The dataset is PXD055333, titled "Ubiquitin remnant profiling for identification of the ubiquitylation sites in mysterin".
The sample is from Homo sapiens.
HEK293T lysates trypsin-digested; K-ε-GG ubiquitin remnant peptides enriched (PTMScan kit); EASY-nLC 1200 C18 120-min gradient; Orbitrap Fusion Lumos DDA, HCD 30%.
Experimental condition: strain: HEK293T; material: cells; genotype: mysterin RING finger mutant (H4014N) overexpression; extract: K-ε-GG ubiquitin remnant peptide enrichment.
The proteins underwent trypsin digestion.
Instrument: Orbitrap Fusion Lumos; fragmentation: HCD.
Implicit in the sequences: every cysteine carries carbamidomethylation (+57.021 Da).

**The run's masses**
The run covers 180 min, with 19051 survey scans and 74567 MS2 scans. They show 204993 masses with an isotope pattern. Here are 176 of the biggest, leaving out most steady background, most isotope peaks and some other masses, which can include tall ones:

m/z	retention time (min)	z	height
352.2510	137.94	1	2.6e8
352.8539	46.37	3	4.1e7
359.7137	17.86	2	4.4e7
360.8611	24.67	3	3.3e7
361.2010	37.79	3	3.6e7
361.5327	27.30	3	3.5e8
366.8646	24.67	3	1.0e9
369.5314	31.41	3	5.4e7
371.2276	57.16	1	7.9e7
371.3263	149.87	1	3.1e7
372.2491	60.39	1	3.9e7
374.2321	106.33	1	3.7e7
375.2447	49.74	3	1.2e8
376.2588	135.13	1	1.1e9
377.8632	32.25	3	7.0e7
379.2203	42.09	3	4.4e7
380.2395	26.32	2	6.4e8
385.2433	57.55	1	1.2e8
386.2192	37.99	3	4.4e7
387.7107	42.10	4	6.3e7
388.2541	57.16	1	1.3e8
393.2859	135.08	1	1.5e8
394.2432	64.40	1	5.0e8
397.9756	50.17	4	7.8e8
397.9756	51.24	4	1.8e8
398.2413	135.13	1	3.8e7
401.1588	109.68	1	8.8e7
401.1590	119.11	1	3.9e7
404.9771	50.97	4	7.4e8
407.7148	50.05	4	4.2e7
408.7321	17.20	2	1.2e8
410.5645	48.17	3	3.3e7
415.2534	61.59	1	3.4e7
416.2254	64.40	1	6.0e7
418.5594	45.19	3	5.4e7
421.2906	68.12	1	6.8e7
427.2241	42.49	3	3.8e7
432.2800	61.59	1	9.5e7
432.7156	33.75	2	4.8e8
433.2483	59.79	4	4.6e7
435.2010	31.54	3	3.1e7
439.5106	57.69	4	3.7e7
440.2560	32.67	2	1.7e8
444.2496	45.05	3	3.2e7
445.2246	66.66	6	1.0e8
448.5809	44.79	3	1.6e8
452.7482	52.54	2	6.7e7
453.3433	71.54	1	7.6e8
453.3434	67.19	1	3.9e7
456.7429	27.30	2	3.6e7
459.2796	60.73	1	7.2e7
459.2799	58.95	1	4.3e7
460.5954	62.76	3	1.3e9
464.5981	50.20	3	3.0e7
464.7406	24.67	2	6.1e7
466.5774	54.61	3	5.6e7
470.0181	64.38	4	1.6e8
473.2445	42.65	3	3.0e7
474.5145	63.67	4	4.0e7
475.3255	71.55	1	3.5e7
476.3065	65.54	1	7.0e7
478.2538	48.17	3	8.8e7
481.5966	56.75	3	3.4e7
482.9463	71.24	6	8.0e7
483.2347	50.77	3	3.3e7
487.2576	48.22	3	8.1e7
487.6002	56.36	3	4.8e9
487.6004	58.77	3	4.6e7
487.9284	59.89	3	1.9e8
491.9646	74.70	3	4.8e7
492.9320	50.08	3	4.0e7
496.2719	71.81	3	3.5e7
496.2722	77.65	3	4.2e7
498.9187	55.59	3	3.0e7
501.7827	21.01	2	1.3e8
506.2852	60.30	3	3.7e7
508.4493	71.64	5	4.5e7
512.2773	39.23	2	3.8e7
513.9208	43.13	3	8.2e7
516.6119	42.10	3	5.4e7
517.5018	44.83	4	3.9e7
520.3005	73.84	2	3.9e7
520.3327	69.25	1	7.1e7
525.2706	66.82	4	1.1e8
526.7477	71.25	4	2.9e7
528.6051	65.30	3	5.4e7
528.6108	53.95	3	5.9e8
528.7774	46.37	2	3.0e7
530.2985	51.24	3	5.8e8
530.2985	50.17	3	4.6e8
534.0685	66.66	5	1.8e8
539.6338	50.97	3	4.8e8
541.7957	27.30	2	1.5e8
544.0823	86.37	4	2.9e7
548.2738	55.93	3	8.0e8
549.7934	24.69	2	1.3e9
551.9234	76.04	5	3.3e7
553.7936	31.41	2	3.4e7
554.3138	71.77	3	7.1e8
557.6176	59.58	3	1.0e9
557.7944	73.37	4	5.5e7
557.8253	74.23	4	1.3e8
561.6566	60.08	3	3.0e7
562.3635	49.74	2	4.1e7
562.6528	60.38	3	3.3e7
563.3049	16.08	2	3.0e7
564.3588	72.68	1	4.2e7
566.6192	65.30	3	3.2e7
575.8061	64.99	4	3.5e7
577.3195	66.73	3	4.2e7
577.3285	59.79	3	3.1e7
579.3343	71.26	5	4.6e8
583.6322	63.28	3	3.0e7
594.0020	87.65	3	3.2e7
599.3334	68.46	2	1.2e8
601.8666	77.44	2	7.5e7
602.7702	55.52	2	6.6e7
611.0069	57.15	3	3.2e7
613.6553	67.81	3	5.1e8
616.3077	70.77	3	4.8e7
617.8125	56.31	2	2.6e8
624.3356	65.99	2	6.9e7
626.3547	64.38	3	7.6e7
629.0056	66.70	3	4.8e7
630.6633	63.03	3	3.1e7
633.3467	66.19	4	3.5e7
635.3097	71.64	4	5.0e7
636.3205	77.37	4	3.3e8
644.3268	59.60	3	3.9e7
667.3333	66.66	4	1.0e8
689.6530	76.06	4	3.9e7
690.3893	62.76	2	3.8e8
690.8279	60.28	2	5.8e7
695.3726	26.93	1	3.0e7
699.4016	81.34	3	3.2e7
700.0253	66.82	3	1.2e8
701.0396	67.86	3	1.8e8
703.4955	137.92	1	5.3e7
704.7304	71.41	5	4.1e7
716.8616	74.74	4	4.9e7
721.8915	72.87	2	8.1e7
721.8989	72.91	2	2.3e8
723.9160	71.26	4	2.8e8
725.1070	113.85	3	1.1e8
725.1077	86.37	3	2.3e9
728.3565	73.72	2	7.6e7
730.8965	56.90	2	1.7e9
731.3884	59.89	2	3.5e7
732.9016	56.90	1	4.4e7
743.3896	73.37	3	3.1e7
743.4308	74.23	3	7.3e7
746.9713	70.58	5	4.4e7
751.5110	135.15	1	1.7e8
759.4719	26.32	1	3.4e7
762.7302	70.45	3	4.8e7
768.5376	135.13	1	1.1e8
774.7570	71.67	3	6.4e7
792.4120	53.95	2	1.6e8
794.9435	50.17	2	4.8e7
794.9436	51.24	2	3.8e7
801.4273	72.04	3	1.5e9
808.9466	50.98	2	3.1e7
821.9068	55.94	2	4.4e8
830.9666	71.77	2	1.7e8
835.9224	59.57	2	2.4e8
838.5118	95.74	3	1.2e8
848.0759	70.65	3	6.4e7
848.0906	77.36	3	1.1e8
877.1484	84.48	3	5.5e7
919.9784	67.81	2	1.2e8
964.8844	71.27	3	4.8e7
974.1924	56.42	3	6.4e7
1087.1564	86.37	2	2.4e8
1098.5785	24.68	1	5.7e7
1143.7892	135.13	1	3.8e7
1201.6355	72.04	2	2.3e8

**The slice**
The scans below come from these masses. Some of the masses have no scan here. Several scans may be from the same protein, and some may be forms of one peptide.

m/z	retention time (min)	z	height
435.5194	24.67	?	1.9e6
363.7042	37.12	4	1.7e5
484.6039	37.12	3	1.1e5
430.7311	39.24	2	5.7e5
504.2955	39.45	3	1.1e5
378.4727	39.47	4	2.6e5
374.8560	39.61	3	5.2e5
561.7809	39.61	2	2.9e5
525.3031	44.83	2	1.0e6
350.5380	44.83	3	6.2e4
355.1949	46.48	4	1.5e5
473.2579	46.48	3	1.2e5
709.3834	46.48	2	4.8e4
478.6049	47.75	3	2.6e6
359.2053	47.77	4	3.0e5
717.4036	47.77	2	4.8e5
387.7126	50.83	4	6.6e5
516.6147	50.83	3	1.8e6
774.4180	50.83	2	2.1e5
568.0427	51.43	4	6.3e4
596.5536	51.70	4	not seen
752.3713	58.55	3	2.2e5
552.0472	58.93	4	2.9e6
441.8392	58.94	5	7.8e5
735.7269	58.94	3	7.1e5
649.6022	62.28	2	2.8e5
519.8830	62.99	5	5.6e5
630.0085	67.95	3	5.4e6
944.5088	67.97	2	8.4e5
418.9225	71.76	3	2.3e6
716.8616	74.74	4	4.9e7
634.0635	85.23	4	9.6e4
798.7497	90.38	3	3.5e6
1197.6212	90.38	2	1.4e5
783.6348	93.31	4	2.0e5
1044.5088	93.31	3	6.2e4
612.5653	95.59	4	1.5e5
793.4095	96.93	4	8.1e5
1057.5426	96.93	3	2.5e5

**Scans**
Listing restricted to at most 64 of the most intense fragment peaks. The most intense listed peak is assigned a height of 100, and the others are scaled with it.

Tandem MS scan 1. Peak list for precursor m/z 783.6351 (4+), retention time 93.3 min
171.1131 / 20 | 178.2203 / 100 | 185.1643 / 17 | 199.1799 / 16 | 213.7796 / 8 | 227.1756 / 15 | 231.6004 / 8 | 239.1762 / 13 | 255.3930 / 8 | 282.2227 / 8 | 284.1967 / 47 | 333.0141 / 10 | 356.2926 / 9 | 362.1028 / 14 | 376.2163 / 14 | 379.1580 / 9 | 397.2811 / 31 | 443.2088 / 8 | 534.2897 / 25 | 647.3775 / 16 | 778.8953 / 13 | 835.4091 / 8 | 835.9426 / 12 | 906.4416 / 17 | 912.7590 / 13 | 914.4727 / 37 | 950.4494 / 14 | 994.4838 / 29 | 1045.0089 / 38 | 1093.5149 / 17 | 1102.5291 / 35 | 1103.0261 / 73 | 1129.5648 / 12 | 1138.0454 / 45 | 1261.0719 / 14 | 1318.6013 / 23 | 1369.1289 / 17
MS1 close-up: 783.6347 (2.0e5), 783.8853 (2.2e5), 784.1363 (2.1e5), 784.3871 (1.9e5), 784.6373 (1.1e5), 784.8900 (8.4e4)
Matched peaks: 376.2163 y4+; 534.2897 y6+ +SA; 647.3775 y7+ +L; 778.8953 y14++; 914.4727 y17++ +GTI; 994.4838 y18++ +C; 1045.0089 y19++ +T; 1102.5291 y20++ +D; 1138.0454 y21++ +A; 1261.0719 y23++ +DM; 1318.6013 y24++ +D; 171.1131 b2+ +VA; 284.1967 b3+ +I; 397.2811 b4+ +L; 1093.5149 y20-H2O++; 199.1799 internal-IL-CO; 227.1756 internal-IL; 362.1028 internal-DDM; 1103.0261 y20++ 13C
First choice: VAILVDDMADTCGTICHAADK(+114.04)LLSAGATK
How sure: 0.99

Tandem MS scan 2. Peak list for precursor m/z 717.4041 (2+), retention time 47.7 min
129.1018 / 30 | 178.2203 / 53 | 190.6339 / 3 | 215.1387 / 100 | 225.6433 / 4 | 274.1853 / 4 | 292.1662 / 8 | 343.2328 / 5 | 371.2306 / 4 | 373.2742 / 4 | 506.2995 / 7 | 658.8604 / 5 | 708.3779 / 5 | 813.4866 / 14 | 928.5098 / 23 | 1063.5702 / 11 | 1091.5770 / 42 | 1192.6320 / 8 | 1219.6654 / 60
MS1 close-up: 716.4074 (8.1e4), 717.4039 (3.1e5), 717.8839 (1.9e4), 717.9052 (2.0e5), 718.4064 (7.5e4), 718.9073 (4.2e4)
Matched peaks: 215.1387 y2+ +PV; 343.2328 y3+ +K; 506.2995 y4+ +Y; 1063.5702 y8+; 1192.6320 y9+ +E; 371.2306 b3+ +KLE; 813.4866 b6+ +SK(+114.04)L; 928.5098 b7+ +D; 1091.5770 b8+ +Y; 1219.6654 b9+ +K; 658.8604 b10++ +P; 292.1662 internal-YK
First choice: KLESK(+114.04)LDYKPV
How sure: 0.99

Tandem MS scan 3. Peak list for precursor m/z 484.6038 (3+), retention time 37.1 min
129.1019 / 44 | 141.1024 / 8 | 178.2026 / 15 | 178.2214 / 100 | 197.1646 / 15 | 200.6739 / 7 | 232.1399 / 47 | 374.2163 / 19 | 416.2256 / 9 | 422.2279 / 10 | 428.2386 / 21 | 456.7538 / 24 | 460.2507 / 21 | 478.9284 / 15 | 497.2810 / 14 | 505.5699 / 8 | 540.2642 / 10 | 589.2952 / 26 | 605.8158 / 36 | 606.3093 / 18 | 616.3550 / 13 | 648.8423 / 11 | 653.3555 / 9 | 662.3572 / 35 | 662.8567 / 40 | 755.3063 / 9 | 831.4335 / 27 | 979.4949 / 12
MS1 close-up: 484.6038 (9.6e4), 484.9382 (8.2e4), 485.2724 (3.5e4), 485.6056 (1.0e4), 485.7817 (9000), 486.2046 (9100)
Matched peaks: 232.1399 y2+ +GR; 460.2507 y4+ +ID; 589.2952 y5+ +E; 831.4335 y6+ +K(+114.04); 416.2256 y6++; 605.8158 y9++ +LEH; 662.3572 y10++ +L; 540.2642 y8-H2O++; 653.3555 y10-H2O++; 478.9284 p-NH3+++; 662.8567 y10++ 13C
First choice: KLLEHK(+114.04)EIDGR
How sure: 0.99

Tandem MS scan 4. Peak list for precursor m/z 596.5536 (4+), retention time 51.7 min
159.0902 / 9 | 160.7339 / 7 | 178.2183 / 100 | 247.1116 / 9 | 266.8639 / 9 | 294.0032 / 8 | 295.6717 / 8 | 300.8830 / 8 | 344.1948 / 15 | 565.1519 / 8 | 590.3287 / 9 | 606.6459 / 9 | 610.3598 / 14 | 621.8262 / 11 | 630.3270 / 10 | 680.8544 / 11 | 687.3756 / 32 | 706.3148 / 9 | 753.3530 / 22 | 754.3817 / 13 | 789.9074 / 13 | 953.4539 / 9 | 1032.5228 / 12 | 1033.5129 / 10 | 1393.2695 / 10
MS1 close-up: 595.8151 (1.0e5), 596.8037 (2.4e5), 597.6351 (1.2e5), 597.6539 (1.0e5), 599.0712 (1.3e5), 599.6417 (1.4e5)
Matched peaks: 1032.5228 y10+; 630.3270 y12++ +QV; 680.8544 y13++ +T; 754.3817 y14++ +F; 789.9074 y15++ +A; 344.1948 b2+ +K(+114.04)T; 706.3148 b5+ +CTT; 621.8262 y12-NH3++
First choice: K(+114.04)TCTTVAFTQVNSEDKGALAK
How sure: 0.90

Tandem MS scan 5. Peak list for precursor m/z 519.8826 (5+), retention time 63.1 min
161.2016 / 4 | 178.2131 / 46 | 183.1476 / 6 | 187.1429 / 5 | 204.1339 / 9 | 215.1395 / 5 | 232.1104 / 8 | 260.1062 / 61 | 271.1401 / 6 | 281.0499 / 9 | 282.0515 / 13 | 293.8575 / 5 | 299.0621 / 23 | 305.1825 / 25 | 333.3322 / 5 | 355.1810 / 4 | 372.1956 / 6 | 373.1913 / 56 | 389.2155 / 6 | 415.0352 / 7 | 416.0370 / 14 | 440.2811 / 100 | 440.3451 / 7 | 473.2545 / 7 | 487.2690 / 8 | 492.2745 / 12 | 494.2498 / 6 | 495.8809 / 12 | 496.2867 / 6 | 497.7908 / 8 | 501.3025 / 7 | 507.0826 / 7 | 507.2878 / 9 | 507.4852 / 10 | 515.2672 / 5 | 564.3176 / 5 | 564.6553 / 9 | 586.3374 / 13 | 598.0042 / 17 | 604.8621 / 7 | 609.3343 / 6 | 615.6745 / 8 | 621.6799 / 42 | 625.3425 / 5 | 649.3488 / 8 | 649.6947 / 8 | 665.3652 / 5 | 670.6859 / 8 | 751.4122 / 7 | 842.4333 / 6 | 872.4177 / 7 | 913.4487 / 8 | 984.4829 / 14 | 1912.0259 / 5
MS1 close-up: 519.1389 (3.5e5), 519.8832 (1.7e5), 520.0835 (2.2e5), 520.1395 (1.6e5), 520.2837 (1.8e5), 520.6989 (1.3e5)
Matched peaks: 440.2811 y8++; 293.8575 y8+++; 497.7908 y9++ +D; 604.8621 y11++ +TL; 564.3176 y15+++; 598.0042 y16+++ +T; 621.6799 y17+++ +A; 670.6859 y18+++ +M(+15.99); 473.2545 b3+ +VK(+114.04)M; 586.3374 b4+ +I; 507.0826 p-CH4SO^5; 487.2690 internal-K(+114.04)MI; 507.2878 p-CH4SO^5 13C; 507.4852 p-CH4SO^5 13C2; 564.6553 y15+++ 13C
First choice: VK(+114.04)MIM(+15.99)ATNRPDTLDPALLRPGR
How sure: 0.90

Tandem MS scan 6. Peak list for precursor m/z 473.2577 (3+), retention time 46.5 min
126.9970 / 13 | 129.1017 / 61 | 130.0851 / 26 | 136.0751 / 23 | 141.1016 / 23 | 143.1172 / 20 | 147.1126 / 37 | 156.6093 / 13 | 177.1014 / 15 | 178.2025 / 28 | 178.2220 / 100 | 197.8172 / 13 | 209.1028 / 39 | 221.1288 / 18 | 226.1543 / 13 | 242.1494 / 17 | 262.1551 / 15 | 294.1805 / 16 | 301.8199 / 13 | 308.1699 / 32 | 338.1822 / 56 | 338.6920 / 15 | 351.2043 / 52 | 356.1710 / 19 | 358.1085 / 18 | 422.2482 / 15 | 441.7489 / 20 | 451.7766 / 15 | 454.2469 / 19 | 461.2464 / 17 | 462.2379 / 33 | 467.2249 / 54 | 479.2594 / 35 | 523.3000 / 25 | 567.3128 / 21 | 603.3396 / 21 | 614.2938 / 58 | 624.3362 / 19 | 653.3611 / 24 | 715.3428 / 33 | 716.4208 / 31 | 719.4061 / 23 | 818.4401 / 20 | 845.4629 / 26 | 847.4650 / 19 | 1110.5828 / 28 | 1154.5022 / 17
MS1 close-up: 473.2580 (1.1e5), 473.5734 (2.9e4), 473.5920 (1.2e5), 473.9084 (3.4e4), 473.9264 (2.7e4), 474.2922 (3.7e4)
Matched peaks: 147.1126 y1+ +K; 294.1805 y2+ +F; 351.2043 y3+ +G; 479.2594 y4+ +Q; 1110.5828 y8+; 624.3362 y9++ +H; 308.1699 b3+ +VAH; 129.1017 y1-H2O+; 130.0851 y1-NH3+; 462.2379 y4-NH3+; 461.2464 b7-H2O++; 143.1172 a2+; 356.1710 internal-AHF
First choice: VAHFLEK(+114.04)QGFK
How sure: 0.99

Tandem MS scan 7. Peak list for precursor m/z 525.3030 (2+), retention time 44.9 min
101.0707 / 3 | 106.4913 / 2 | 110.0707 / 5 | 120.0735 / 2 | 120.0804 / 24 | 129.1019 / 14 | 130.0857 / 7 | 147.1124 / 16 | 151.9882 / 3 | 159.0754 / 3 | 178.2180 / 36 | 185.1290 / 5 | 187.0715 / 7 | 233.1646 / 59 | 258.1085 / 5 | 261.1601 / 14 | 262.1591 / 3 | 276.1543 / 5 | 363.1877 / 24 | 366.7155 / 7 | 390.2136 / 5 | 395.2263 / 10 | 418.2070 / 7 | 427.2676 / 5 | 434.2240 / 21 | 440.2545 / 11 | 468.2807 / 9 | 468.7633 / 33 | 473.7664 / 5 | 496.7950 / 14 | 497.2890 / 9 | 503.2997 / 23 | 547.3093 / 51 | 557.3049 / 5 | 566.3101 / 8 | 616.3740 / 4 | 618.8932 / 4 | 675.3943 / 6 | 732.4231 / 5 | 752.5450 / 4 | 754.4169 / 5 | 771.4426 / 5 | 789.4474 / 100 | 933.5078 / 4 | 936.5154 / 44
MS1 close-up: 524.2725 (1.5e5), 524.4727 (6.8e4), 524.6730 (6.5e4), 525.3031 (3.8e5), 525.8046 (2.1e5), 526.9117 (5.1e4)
Matched peaks: 147.1124 y1+ +K; 276.1543 y2+ +E; 363.1877 y3+ +S; 434.2240 y4+ +A; 547.3093 y5+ +L; 789.4474 y6+ +K(+114.04); 395.2263 y6++; 936.5154 y7+ +F; 468.7633 y7++; 261.1601 b2+ +LF; 503.2997 b3+ +K(+114.04); 616.3740 b4+ +L; 129.1019 y1-H2O+; 130.0857 y1-NH3+; 771.4426 y6-H2O+; 233.1646 a2+; 159.0754 internal-AS; 185.1290 internal-LA; 390.2136 internal-FK(+114.04); 427.2676 internal-K(+114.04)LA; 120.0804 immonium F
First choice: LFK(+114.04)LASEK
How sure: 0.99

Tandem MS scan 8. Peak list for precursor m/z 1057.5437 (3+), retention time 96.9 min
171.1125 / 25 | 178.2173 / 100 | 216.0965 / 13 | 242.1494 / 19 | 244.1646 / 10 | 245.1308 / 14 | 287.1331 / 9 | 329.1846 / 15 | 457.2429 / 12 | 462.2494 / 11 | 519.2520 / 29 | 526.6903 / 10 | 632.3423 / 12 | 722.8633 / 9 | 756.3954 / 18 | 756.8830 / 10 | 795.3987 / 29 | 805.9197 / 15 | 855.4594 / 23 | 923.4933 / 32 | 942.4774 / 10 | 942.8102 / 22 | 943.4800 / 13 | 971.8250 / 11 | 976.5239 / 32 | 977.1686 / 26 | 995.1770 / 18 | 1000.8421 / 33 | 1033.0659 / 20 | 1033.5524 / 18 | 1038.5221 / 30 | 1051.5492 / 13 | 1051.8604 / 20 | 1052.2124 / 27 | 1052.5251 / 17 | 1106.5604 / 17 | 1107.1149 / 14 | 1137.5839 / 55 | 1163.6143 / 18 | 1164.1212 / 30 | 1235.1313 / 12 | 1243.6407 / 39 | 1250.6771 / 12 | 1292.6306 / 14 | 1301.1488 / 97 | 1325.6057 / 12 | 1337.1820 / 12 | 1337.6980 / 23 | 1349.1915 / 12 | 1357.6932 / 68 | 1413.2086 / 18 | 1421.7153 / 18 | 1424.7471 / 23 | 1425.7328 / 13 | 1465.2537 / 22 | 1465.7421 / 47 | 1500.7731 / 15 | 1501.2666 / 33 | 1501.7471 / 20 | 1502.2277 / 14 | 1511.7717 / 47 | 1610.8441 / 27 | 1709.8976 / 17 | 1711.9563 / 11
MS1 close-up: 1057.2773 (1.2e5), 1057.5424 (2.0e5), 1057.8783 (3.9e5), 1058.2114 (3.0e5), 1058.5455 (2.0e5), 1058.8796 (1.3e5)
Matched peaks: 519.2520 y5+; 632.3423 y6+ +I; 795.3987 y7+ +Y; 923.4933 y8+ +K; 462.2494 y8++; 1038.5221 y9+ +D; 1137.5839 y10+ +V; 1250.6771 y11+ +I; 1337.6980 y12+ +S; 1424.7471 y13+ +S; 1511.7717 y14+ +S; 756.3954 y14++; 1610.8441 y15+ +V; 805.9197 y15++; 1709.8976 y16+ +V; 855.4594 y16++; 976.5239 y17++ +K(+114.04); 1033.0659 y18++ +L; 1163.6143 y20++ +NF; 1243.6407 y21++ +C; 1301.1488 y22++ +D; 1357.6932 y23++ +L; 1421.7153 y24++ +Q; 1465.2537 y25++ +S; 1500.7731 y26++ +A; 1000.8421 y26+++; 171.1125 b2+ +AV; 242.1494 b3+ +A; 329.1846 b4+ +S; 457.2429 b5+ +Q; 1235.1313 y21-NH3++; 1292.6306 y22-NH3++; 1349.1915 y23-NH3++; 1413.2086 y24-NH3++; 1051.5492 p-H2O+++; 1051.8604 p-NH3+++; 216.0965 internal-SQ; 287.1331 internal-ASQ; 1164.1212 y20++ 13C; 1501.2666 y26++ 13C
First choice: AVASQLDCNFLK(+114.04)VVSSSIVDKYIGESAR
How sure: 0.99

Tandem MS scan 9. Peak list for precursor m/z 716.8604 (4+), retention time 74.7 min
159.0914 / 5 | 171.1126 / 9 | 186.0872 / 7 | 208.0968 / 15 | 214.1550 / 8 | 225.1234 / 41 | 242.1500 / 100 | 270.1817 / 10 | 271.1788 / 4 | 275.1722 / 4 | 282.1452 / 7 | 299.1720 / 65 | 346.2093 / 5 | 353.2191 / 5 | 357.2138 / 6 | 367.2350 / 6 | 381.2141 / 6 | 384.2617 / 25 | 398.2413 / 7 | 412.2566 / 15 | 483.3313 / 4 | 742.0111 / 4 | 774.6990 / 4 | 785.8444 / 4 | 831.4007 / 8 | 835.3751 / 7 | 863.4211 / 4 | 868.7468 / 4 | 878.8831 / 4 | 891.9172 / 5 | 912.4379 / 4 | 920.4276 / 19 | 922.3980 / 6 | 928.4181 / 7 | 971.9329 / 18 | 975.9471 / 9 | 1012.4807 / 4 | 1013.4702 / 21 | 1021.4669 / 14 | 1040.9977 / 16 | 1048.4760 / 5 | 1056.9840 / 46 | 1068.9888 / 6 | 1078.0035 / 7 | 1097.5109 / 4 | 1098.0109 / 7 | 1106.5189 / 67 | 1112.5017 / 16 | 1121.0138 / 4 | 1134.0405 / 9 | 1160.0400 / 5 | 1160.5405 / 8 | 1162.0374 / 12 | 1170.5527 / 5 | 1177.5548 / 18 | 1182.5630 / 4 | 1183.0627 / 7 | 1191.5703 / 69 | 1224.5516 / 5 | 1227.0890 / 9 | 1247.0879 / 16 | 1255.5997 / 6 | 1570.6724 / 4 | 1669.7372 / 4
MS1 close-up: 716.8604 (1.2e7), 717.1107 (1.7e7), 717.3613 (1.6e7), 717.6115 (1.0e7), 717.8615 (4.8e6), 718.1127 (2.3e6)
Matched peaks: no assignments
First choice: unknown

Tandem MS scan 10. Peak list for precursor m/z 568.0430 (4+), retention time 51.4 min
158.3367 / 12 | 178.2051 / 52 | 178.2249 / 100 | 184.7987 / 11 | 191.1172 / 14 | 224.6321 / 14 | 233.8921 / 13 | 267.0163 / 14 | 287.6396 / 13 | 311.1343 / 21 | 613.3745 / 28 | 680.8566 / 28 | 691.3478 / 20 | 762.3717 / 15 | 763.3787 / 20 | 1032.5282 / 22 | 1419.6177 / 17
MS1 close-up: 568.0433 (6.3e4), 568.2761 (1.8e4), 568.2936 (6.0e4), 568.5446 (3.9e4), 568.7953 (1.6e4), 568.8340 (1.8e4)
Matched peaks: 1032.5282 y10+; 680.8566 y13++ +TQV; 691.3478 b6+; 762.3717 b7+ +A; 287.6396 b5-H2O++
First choice: KTCTTVAFTQVNSEDKGALAK
How sure: 0.60
Lower-ranked matches: none of these, 0.40

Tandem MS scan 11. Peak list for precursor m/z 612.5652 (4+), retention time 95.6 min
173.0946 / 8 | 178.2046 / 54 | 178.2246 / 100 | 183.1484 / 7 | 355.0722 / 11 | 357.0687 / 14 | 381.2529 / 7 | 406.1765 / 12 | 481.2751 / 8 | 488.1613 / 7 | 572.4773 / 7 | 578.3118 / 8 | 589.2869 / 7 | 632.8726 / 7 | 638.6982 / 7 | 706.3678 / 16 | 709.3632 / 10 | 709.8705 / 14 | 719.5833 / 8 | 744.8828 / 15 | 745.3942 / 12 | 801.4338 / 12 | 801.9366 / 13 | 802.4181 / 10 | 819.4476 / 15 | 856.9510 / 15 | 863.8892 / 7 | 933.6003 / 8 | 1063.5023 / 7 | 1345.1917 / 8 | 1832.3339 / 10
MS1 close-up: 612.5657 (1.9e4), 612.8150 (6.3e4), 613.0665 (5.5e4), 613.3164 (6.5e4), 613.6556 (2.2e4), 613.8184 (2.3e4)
Matched peaks: 1063.5023 y8+; 709.3632 y11++ +LQL; 744.8828 y12++ +A; 801.4338 y13++ +L; 856.9510 y14-NH3++; 709.8705 y11++ 13C; 801.9366 y13++ 13C
First choice: TSPDAFVQLALQLAHYK(+114.04)DMGK
How sure: 0.50
Lower-ranked matches: TSPDAFVQLALQLAHYKDMGK(+114.04), 0.05; none of these, 0.45
Localization is not certain.

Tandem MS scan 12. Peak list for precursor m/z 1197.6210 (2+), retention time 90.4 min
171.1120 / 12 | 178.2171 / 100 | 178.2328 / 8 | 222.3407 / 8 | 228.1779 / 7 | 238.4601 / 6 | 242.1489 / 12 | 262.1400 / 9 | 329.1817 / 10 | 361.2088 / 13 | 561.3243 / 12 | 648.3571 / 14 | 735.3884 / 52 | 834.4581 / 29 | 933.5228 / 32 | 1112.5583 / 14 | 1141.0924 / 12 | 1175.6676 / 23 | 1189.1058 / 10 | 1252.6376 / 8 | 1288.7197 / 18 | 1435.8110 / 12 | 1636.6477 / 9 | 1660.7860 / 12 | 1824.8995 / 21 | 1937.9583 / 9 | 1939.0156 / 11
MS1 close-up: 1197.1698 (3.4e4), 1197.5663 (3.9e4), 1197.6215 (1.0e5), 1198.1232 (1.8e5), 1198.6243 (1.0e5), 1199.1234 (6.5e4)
Against scan 8, the neutral mass is about 776.38 Da lighter. Shared peaks include scan 8's b2+, b3+ and b4+. Shifted by that mass: scan 8's y9+ to 262.1400 (y2+ here), y10+ to 361.2088 (y3+ here), y12+ to 561.3243 (y5+ here), y13+ to 648.3571 (y6+ here), y14+ to 735.3884 (y7+ here).
Matched peaks: 262.1400 y2+ +DK; 361.2088 y3+ +V; 561.3243 y5+ +SI; 648.3571 y6+ +S; 735.3884 y7+ +S; 834.4581 y8+ +V; 933.5228 y9+ +V; 1175.6676 y10+ +K(+114.04); 1435.8110 y12+ +FL; 1824.8995 y15+ +DCN; 1112.5583 y19++; 171.1120 b2+ +AV; 242.1489 b3+ +A; 329.1817 b4+ +S; 1189.1058 p-NH3++
First choice: AVASQLDCNFLK(+114.04)VVSSSIVDK
How sure: 0.99

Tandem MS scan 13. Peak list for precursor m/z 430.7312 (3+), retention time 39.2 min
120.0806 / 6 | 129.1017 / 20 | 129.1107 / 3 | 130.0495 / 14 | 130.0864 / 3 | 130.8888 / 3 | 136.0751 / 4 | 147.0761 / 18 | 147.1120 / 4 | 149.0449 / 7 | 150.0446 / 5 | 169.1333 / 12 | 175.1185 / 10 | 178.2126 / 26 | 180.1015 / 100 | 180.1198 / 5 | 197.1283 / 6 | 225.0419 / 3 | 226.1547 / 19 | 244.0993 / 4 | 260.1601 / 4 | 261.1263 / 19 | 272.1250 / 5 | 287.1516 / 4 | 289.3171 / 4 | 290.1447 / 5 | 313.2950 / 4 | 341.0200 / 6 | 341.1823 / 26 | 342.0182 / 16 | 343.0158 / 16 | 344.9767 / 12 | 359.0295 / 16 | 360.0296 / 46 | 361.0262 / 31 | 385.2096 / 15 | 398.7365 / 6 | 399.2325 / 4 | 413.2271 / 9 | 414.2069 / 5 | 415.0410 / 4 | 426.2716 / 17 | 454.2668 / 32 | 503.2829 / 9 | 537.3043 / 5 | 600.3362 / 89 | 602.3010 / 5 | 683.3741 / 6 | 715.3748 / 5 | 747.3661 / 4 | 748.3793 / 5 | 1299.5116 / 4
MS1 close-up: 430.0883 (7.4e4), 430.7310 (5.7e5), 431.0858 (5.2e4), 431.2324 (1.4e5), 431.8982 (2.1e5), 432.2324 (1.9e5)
Matched peaks: no assignments
First choice: not identified

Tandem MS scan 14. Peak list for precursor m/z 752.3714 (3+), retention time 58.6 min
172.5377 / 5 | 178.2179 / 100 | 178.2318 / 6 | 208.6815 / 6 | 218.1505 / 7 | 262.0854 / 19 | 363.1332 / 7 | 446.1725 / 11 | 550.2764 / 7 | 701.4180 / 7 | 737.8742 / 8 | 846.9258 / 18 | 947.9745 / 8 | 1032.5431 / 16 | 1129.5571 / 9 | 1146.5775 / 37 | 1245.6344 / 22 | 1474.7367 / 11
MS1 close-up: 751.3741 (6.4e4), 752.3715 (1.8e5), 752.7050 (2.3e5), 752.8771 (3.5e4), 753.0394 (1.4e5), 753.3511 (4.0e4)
Matched peaks: 218.1505 y2+ +AK; 701.4180 y6+; 1032.5431 y9+ +SED; 1146.5775 y10+ +N; 1245.6344 y11+ +V; 1474.7367 y13+ +TQ; 737.8742 y13++; 846.9258 y15++ +AF; 262.0854 b2+ +TC; 363.1332 b3+ +T; 1129.5571 y10-NH3+; 446.1725 b4-H2O+
First choice: TCTTVAFTQVNSEDK(+114.04)GALAK
How sure: 0.90

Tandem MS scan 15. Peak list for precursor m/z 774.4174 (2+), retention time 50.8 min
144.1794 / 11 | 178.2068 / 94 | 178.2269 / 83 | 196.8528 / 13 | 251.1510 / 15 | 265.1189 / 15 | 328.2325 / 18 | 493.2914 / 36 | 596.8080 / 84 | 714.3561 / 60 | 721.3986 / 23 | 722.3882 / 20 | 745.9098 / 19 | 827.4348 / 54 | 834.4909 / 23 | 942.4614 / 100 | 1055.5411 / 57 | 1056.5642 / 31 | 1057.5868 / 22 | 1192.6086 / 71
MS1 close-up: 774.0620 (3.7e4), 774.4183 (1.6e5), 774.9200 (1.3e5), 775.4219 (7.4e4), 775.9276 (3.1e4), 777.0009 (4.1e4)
Matched peaks: 714.3561 y6+; 827.4348 y7+ +L; 942.4614 y8+ +D; 1055.5411 y9+ +I; 1192.6086 y10+ +H; 596.8080 y10++; 493.2914 b3+ +K(+114.04)IH; 721.3986 b5+ +ID; 834.4909 b6+ +L; 328.2325 a2+; 251.1510 internal-IH
First choice: K(+114.04)IHIDLPNEQAR
How sure: 0.90

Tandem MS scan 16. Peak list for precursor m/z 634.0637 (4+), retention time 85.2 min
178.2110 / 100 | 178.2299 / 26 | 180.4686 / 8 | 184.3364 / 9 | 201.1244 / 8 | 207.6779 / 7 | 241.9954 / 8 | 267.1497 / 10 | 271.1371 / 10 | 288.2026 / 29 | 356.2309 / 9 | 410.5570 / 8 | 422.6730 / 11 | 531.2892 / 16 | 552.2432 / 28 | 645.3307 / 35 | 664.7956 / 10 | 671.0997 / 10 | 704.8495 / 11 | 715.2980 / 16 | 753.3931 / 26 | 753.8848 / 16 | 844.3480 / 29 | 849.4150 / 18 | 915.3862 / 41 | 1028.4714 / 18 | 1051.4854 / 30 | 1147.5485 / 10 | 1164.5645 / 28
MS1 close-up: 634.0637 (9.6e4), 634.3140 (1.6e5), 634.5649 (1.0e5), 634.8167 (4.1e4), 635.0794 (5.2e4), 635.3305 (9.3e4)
Matched peaks: 288.2026 y2+ +LR; 531.2892 y5+ +GAD; 645.3307 y6+ +N; 849.4150 y8+ +GF; 1051.4854 y10+ +SD; 1164.5645 y11+ +L; 753.3931 y13++ +VK(+114.04); 552.2432 b5+; 715.2980 b6+ +Y; 844.3480 b7+ +E; 422.6730 b7++; 915.3862 b8+ +A; 1028.4714 b9+ +I; 1147.5485 y11-NH3+; 201.1244 internal-LS; 356.2309 internal-K(+114.04)L
First choice: HGEIDYEAIVK(+114.04)LSDGFNGADLR
How sure: 0.99

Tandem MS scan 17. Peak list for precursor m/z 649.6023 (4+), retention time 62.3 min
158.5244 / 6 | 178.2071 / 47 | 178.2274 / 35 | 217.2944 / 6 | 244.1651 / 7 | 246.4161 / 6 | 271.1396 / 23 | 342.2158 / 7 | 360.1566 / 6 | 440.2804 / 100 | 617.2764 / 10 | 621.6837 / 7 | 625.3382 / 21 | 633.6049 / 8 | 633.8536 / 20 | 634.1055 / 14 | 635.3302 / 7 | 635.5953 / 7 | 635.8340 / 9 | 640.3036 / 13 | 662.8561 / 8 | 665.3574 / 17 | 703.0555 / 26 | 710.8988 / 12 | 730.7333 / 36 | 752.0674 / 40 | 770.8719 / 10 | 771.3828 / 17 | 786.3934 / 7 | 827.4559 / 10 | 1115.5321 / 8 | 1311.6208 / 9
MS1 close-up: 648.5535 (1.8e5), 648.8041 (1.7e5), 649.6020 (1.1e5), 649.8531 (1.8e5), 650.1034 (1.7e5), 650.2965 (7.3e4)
Matched peaks: 440.2804 y8++; 710.8988 y13++; 621.6837 y17+++; 752.0674 y20+++ +MIM(+15.99); 342.2158 b2+ +VK(+114.04); 786.3934 b6-H2O+; 633.6049 p-CH4SO++++; 633.8536 p-CH4SO++++ 13C; 634.1055 p-CH4SO++++ 13C2
First choice: VK(+114.04)MIM(+15.99)ATNRPDTLDPALLRPGR
How sure: 0.30
Lower-ranked matches: VK(+114.04)M(+15.99)IMATNRPDTLDPALLRPGR, 0.30; none of these, 0.40
Localization is not certain.

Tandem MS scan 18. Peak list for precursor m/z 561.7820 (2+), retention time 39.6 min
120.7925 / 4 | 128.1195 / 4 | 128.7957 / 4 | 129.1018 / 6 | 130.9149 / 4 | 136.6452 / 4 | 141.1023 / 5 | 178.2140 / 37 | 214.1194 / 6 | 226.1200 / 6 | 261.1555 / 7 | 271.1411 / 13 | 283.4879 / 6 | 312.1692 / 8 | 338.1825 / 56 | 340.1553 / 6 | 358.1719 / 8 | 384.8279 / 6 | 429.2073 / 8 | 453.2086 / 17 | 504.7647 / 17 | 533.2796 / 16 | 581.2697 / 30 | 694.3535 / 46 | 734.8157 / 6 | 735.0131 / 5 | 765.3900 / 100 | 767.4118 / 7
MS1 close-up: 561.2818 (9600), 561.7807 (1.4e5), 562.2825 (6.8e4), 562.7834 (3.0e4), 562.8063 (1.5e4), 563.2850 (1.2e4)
Matched peaks: 338.1825 y2+ +YR; 453.2086 y3+ +D; 581.2697 y4+ +Q; 694.3535 y5+ +L; 765.3900 y6+ +A; 358.1719 b2+ +DK(+114.04); 429.2073 b3+ +A
First choice: DK(+114.04)ALQDYR
How sure: 0.99

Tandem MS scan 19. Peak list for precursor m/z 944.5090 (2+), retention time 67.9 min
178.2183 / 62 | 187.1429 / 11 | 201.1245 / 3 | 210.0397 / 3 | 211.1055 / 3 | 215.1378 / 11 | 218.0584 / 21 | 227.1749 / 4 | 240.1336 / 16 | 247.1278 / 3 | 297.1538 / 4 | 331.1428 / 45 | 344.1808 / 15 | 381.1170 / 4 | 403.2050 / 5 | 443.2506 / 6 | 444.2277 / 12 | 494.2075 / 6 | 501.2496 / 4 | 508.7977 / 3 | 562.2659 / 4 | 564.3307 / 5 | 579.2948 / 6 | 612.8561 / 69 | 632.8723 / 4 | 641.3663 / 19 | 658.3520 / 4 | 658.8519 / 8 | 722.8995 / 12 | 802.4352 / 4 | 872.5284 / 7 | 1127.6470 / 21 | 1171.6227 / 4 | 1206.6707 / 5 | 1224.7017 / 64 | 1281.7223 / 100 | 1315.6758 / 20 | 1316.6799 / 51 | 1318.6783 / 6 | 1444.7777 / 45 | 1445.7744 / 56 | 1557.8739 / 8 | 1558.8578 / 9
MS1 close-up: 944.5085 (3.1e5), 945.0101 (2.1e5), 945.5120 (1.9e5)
Matched peaks: 872.5284 y7+; 1127.6470 y10+ +PGT; 564.3307 y10++; 1224.7017 y11+ +P; 612.8561 y11++; 1281.7223 y12+ +G; 641.3663 y12++; 1444.7777 y13+ +Y; 722.8995 y13++; 1557.8739 y14+ +L; 218.0584 b2+ +GC; 331.1428 b3+ +L; 444.2277 b4+ +L; 187.1429 internal-TL-CO; 215.1378 internal-TL; 227.1749 internal-LL; 1445.7744 y13+ 13C
First choice: GCLLYGPPGTGK(+114.04)TLLAR
How sure: 0.90

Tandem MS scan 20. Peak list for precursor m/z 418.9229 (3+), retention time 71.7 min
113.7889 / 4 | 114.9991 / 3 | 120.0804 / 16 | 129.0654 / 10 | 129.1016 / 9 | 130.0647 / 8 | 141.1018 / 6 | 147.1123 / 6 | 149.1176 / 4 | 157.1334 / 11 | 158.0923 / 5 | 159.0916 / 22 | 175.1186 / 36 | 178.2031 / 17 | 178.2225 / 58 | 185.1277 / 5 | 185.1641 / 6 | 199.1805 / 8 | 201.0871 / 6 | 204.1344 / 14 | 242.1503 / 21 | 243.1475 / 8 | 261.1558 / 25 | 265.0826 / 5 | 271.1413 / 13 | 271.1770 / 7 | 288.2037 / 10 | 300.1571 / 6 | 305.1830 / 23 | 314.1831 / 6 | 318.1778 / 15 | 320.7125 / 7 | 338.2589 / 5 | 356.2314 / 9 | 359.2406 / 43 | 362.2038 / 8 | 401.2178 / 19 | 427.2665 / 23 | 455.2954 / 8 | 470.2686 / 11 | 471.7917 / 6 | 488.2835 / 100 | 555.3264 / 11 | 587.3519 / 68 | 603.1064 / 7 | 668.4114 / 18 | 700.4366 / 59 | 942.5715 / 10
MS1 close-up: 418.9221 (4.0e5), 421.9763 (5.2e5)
Matched peaks: 175.1186 y1+ +R; 288.2037 y2+ +I; 359.2406 y3+ +A; 488.2835 y4+ +E; 587.3519 y5+ +V; 700.4366 y6+ +L; 942.5715 y7+ +K(+114.04); 471.7917 y7++; 129.0654 b2+ +GA; 242.1503 b3+ +L; 555.3264 b5+ +AK(+114.04); 668.4114 b6+ +L; 158.0923 y1-NH3+; 271.1770 y2-NH3+; 470.2686 y4-H2O+; 157.1334 internal-AL-CO; 185.1277 internal-AL; 201.0871 internal-EA; 300.1571 internal-VEA; 314.1831 internal-AK(+114.04); 356.2314 internal-K(+114.04)L; 427.2665 internal-LAK(+114.04); 455.2954 internal-K(+114.04)LV
First choice: GALAK(+114.04)LVEAIR
How sure: 0.99

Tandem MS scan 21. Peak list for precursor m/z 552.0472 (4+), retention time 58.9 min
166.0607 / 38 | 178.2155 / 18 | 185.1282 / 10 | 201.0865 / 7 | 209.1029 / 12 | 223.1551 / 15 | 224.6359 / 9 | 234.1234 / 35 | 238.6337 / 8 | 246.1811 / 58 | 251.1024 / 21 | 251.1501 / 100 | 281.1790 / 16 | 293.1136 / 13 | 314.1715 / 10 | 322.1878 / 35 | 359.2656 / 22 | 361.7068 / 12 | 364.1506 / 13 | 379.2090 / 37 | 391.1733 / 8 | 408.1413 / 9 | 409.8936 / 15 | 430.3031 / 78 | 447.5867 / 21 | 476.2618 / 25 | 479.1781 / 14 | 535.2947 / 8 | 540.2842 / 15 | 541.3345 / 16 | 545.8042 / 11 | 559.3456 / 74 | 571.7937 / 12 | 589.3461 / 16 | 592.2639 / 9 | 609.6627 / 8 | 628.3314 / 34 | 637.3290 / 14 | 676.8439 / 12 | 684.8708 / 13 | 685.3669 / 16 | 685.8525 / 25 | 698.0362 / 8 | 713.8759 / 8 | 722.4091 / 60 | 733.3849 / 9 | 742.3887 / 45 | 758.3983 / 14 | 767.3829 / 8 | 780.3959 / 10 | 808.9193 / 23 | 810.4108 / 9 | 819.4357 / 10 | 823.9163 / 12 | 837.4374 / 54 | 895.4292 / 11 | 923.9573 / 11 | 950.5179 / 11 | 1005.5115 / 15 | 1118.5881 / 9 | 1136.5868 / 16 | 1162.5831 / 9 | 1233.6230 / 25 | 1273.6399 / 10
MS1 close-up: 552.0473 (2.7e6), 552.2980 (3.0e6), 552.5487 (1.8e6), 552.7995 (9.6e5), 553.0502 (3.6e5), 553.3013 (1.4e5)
Matched peaks: 246.1811 y2+ +VK; 359.2656 y3+ +I; 430.3031 y4+ +A; 559.3456 y5+ +E; 722.4091 y6+ +Y; 361.7068 y6++; 837.4374 y7+ +D; 950.5179 y8+ +I; 540.2842 y9++ +E; 1136.5868 y10+ +G; 1273.6399 y11+ +H; 637.3290 y11++; 758.3983 y12++ +K(+114.04); 808.9193 y13++ +T; 609.6627 y15+++ +PI; 698.0362 y18+++ +HAG; 251.1501 b2+ +IH; 322.1878 b3+ +A; 379.2090 b4+ +G; 476.2618 b5+ +P; 238.6337 b5++; 589.3461 b6+ +I; 535.2947 b9++ +TK(+114.04)H; 628.3314 b11++ +GE; 684.8708 b12++ +I; 742.3887 b13++ +D; 823.9163 b14++ +Y; 923.9573 b16++ +EA; 541.3345 y5-H2O+; 733.3849 b13-H2O++; 223.1551 a2+; 185.1282 internal-AI; 201.0865 internal-EA; 209.1029 internal-HA; 293.1136 internal-YE; 314.1715 internal-EAI; 364.1506 internal-YEA; 408.1413 internal-DYE; 479.1781 internal-DYEA; 685.3669 b12++ 13C
First choice: IHAGPITK(+114.04)HGEIDYEAIVK
How sure: 0.99

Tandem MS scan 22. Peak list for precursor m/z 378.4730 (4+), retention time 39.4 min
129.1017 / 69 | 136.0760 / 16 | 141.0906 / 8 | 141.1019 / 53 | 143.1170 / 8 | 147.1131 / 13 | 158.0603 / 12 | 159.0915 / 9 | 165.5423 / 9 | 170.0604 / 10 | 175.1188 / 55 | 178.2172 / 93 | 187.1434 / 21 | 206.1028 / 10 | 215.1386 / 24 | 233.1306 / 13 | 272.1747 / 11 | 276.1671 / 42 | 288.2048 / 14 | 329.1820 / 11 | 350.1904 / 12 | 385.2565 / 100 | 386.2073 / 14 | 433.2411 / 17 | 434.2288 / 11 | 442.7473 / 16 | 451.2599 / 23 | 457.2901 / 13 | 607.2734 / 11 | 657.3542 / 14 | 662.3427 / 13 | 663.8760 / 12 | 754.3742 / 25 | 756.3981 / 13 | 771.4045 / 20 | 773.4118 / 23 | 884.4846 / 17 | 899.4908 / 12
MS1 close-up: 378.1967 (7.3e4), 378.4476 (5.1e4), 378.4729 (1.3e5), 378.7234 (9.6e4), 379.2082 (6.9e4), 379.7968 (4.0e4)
Matched peaks: 175.1188 y1+ +R; 288.2048 y2+ +I; 385.2565 y3+ +P; 771.4045 b6+; 386.2073 b6++; 884.4846 b7+ +I; 442.7473 b7++; 754.3742 b6-NH3+; 434.2288 b7-NH3++
First choice: KLDREEIK(+114.04)PIR
How sure: 0.99

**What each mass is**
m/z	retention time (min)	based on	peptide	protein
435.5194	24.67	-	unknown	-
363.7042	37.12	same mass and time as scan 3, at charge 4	KLLEHK(+114.04)EIDGR	PSMC6
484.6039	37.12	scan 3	KLLEHK(+114.04)EIDGR	PSMC6
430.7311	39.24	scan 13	unknown	-
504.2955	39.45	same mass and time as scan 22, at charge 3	KLDREEIK(+114.04)PIR	CPT1A
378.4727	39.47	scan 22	KLDREEIK(+114.04)PIR	CPT1A
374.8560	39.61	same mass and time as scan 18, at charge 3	DK(+114.04)ALQDYR	PSMC6
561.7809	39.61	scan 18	DK(+114.04)ALQDYR	PSMC6
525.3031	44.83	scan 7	LFK(+114.04)LASEK	CPT1A
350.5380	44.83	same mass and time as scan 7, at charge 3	LFK(+114.04)LASEK	CPT1A
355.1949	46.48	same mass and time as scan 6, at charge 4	VAHFLEK(+114.04)QGFK	COPB2
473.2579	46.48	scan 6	VAHFLEK(+114.04)QGFK	COPB2
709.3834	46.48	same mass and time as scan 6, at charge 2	VAHFLEK(+114.04)QGFK	COPB2
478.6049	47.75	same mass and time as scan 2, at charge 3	KLESK(+114.04)LDYKPV	PSMC6
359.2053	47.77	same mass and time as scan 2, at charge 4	KLESK(+114.04)LDYKPV	PSMC6
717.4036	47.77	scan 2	KLESK(+114.04)LDYKPV	PSMC6
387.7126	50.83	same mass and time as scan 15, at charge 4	K(+114.04)IHIDLPNEQAR	PSMC6
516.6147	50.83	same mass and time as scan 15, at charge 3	K(+114.04)IHIDLPNEQAR	PSMC6
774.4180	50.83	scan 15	K(+114.04)IHIDLPNEQAR	PSMC6
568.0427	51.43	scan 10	KTCTTVAFTQVNSEDKGALAK (uncertain)	RPL7A, if the peptide is right
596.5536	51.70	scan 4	K(+114.04)TCTTVAFTQVNSEDKGALAK	RPL7A
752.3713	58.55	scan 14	TCTTVAFTQVNSEDK(+114.04)GALAK	RPL7A
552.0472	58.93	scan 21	IHAGPITK(+114.04)HGEIDYEAIVK	PSMC6
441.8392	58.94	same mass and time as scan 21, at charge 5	IHAGPITK(+114.04)HGEIDYEAIVK	PSMC6
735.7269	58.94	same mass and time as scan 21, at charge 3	IHAGPITK(+114.04)HGEIDYEAIVK	PSMC6
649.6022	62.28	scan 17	VK(+114.04)MIM(+15.99)ATNRPDTLDPALLRPGR (only a guess)	PSMC6, if the peptide is right
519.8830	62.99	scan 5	VK(+114.04)MIM(+15.99)ATNRPDTLDPALLRPGR	PSMC6
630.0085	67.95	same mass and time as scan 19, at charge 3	GCLLYGPPGTGK(+114.04)TLLAR	PSMC6
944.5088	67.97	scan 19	GCLLYGPPGTGK(+114.04)TLLAR	PSMC6
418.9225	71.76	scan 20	GALAK(+114.04)LVEAIR	RPL7A
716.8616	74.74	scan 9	unknown	-
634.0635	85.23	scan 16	HGEIDYEAIVK(+114.04)LSDGFNGADLR	PSMC6
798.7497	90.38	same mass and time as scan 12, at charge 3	AVASQLDCNFLK(+114.04)VVSSSIVDK	PSMC6
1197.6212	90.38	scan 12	AVASQLDCNFLK(+114.04)VVSSSIVDK	PSMC6
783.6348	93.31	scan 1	VAILVDDMADTCGTICHAADK(+114.04)LLSAGATK	PRPS2
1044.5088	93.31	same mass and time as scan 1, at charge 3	VAILVDDMADTCGTICHAADK(+114.04)LLSAGATK	PRPS2
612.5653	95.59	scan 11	TSPDAFVQLALQLAHYK(+114.04)DMGK (uncertain)	CPT1A, if the peptide is right
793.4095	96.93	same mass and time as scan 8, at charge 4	AVASQLDCNFLK(+114.04)VVSSSIVDKYIGESAR	PSMC6
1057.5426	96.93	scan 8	AVASQLDCNFLK(+114.04)VVSSSIVDKYIGESAR	PSMC6

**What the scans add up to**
- Scans 2, 3, 5, 8, 12, 15, 16, 18, 19 and 21: 10 peptides of 26S proteasome regulatory subunit 10B (PSMC6, P62333). These scans cover residues 6-13, 15-25, 169-213, 273-294, 298-309, 315-344 and 379-389 of its 389 residues. Scan 17 may belong here too.
- Scans 4, 14 and 20: 3 peptides of Large ribosomal subunit protein eL8 (RPL7A, P62424). These scans cover residues 197-223 of its 266 residues. Scan 10 may belong here too.
- Scans 7 and 22: 2 peptides of Carnitine O-palmitoyltransferase 1, liver isoform (CPT1A, P50416). These scans cover residues 285-295 and 632-639 of its 773 residues. Scan 11 may belong here too.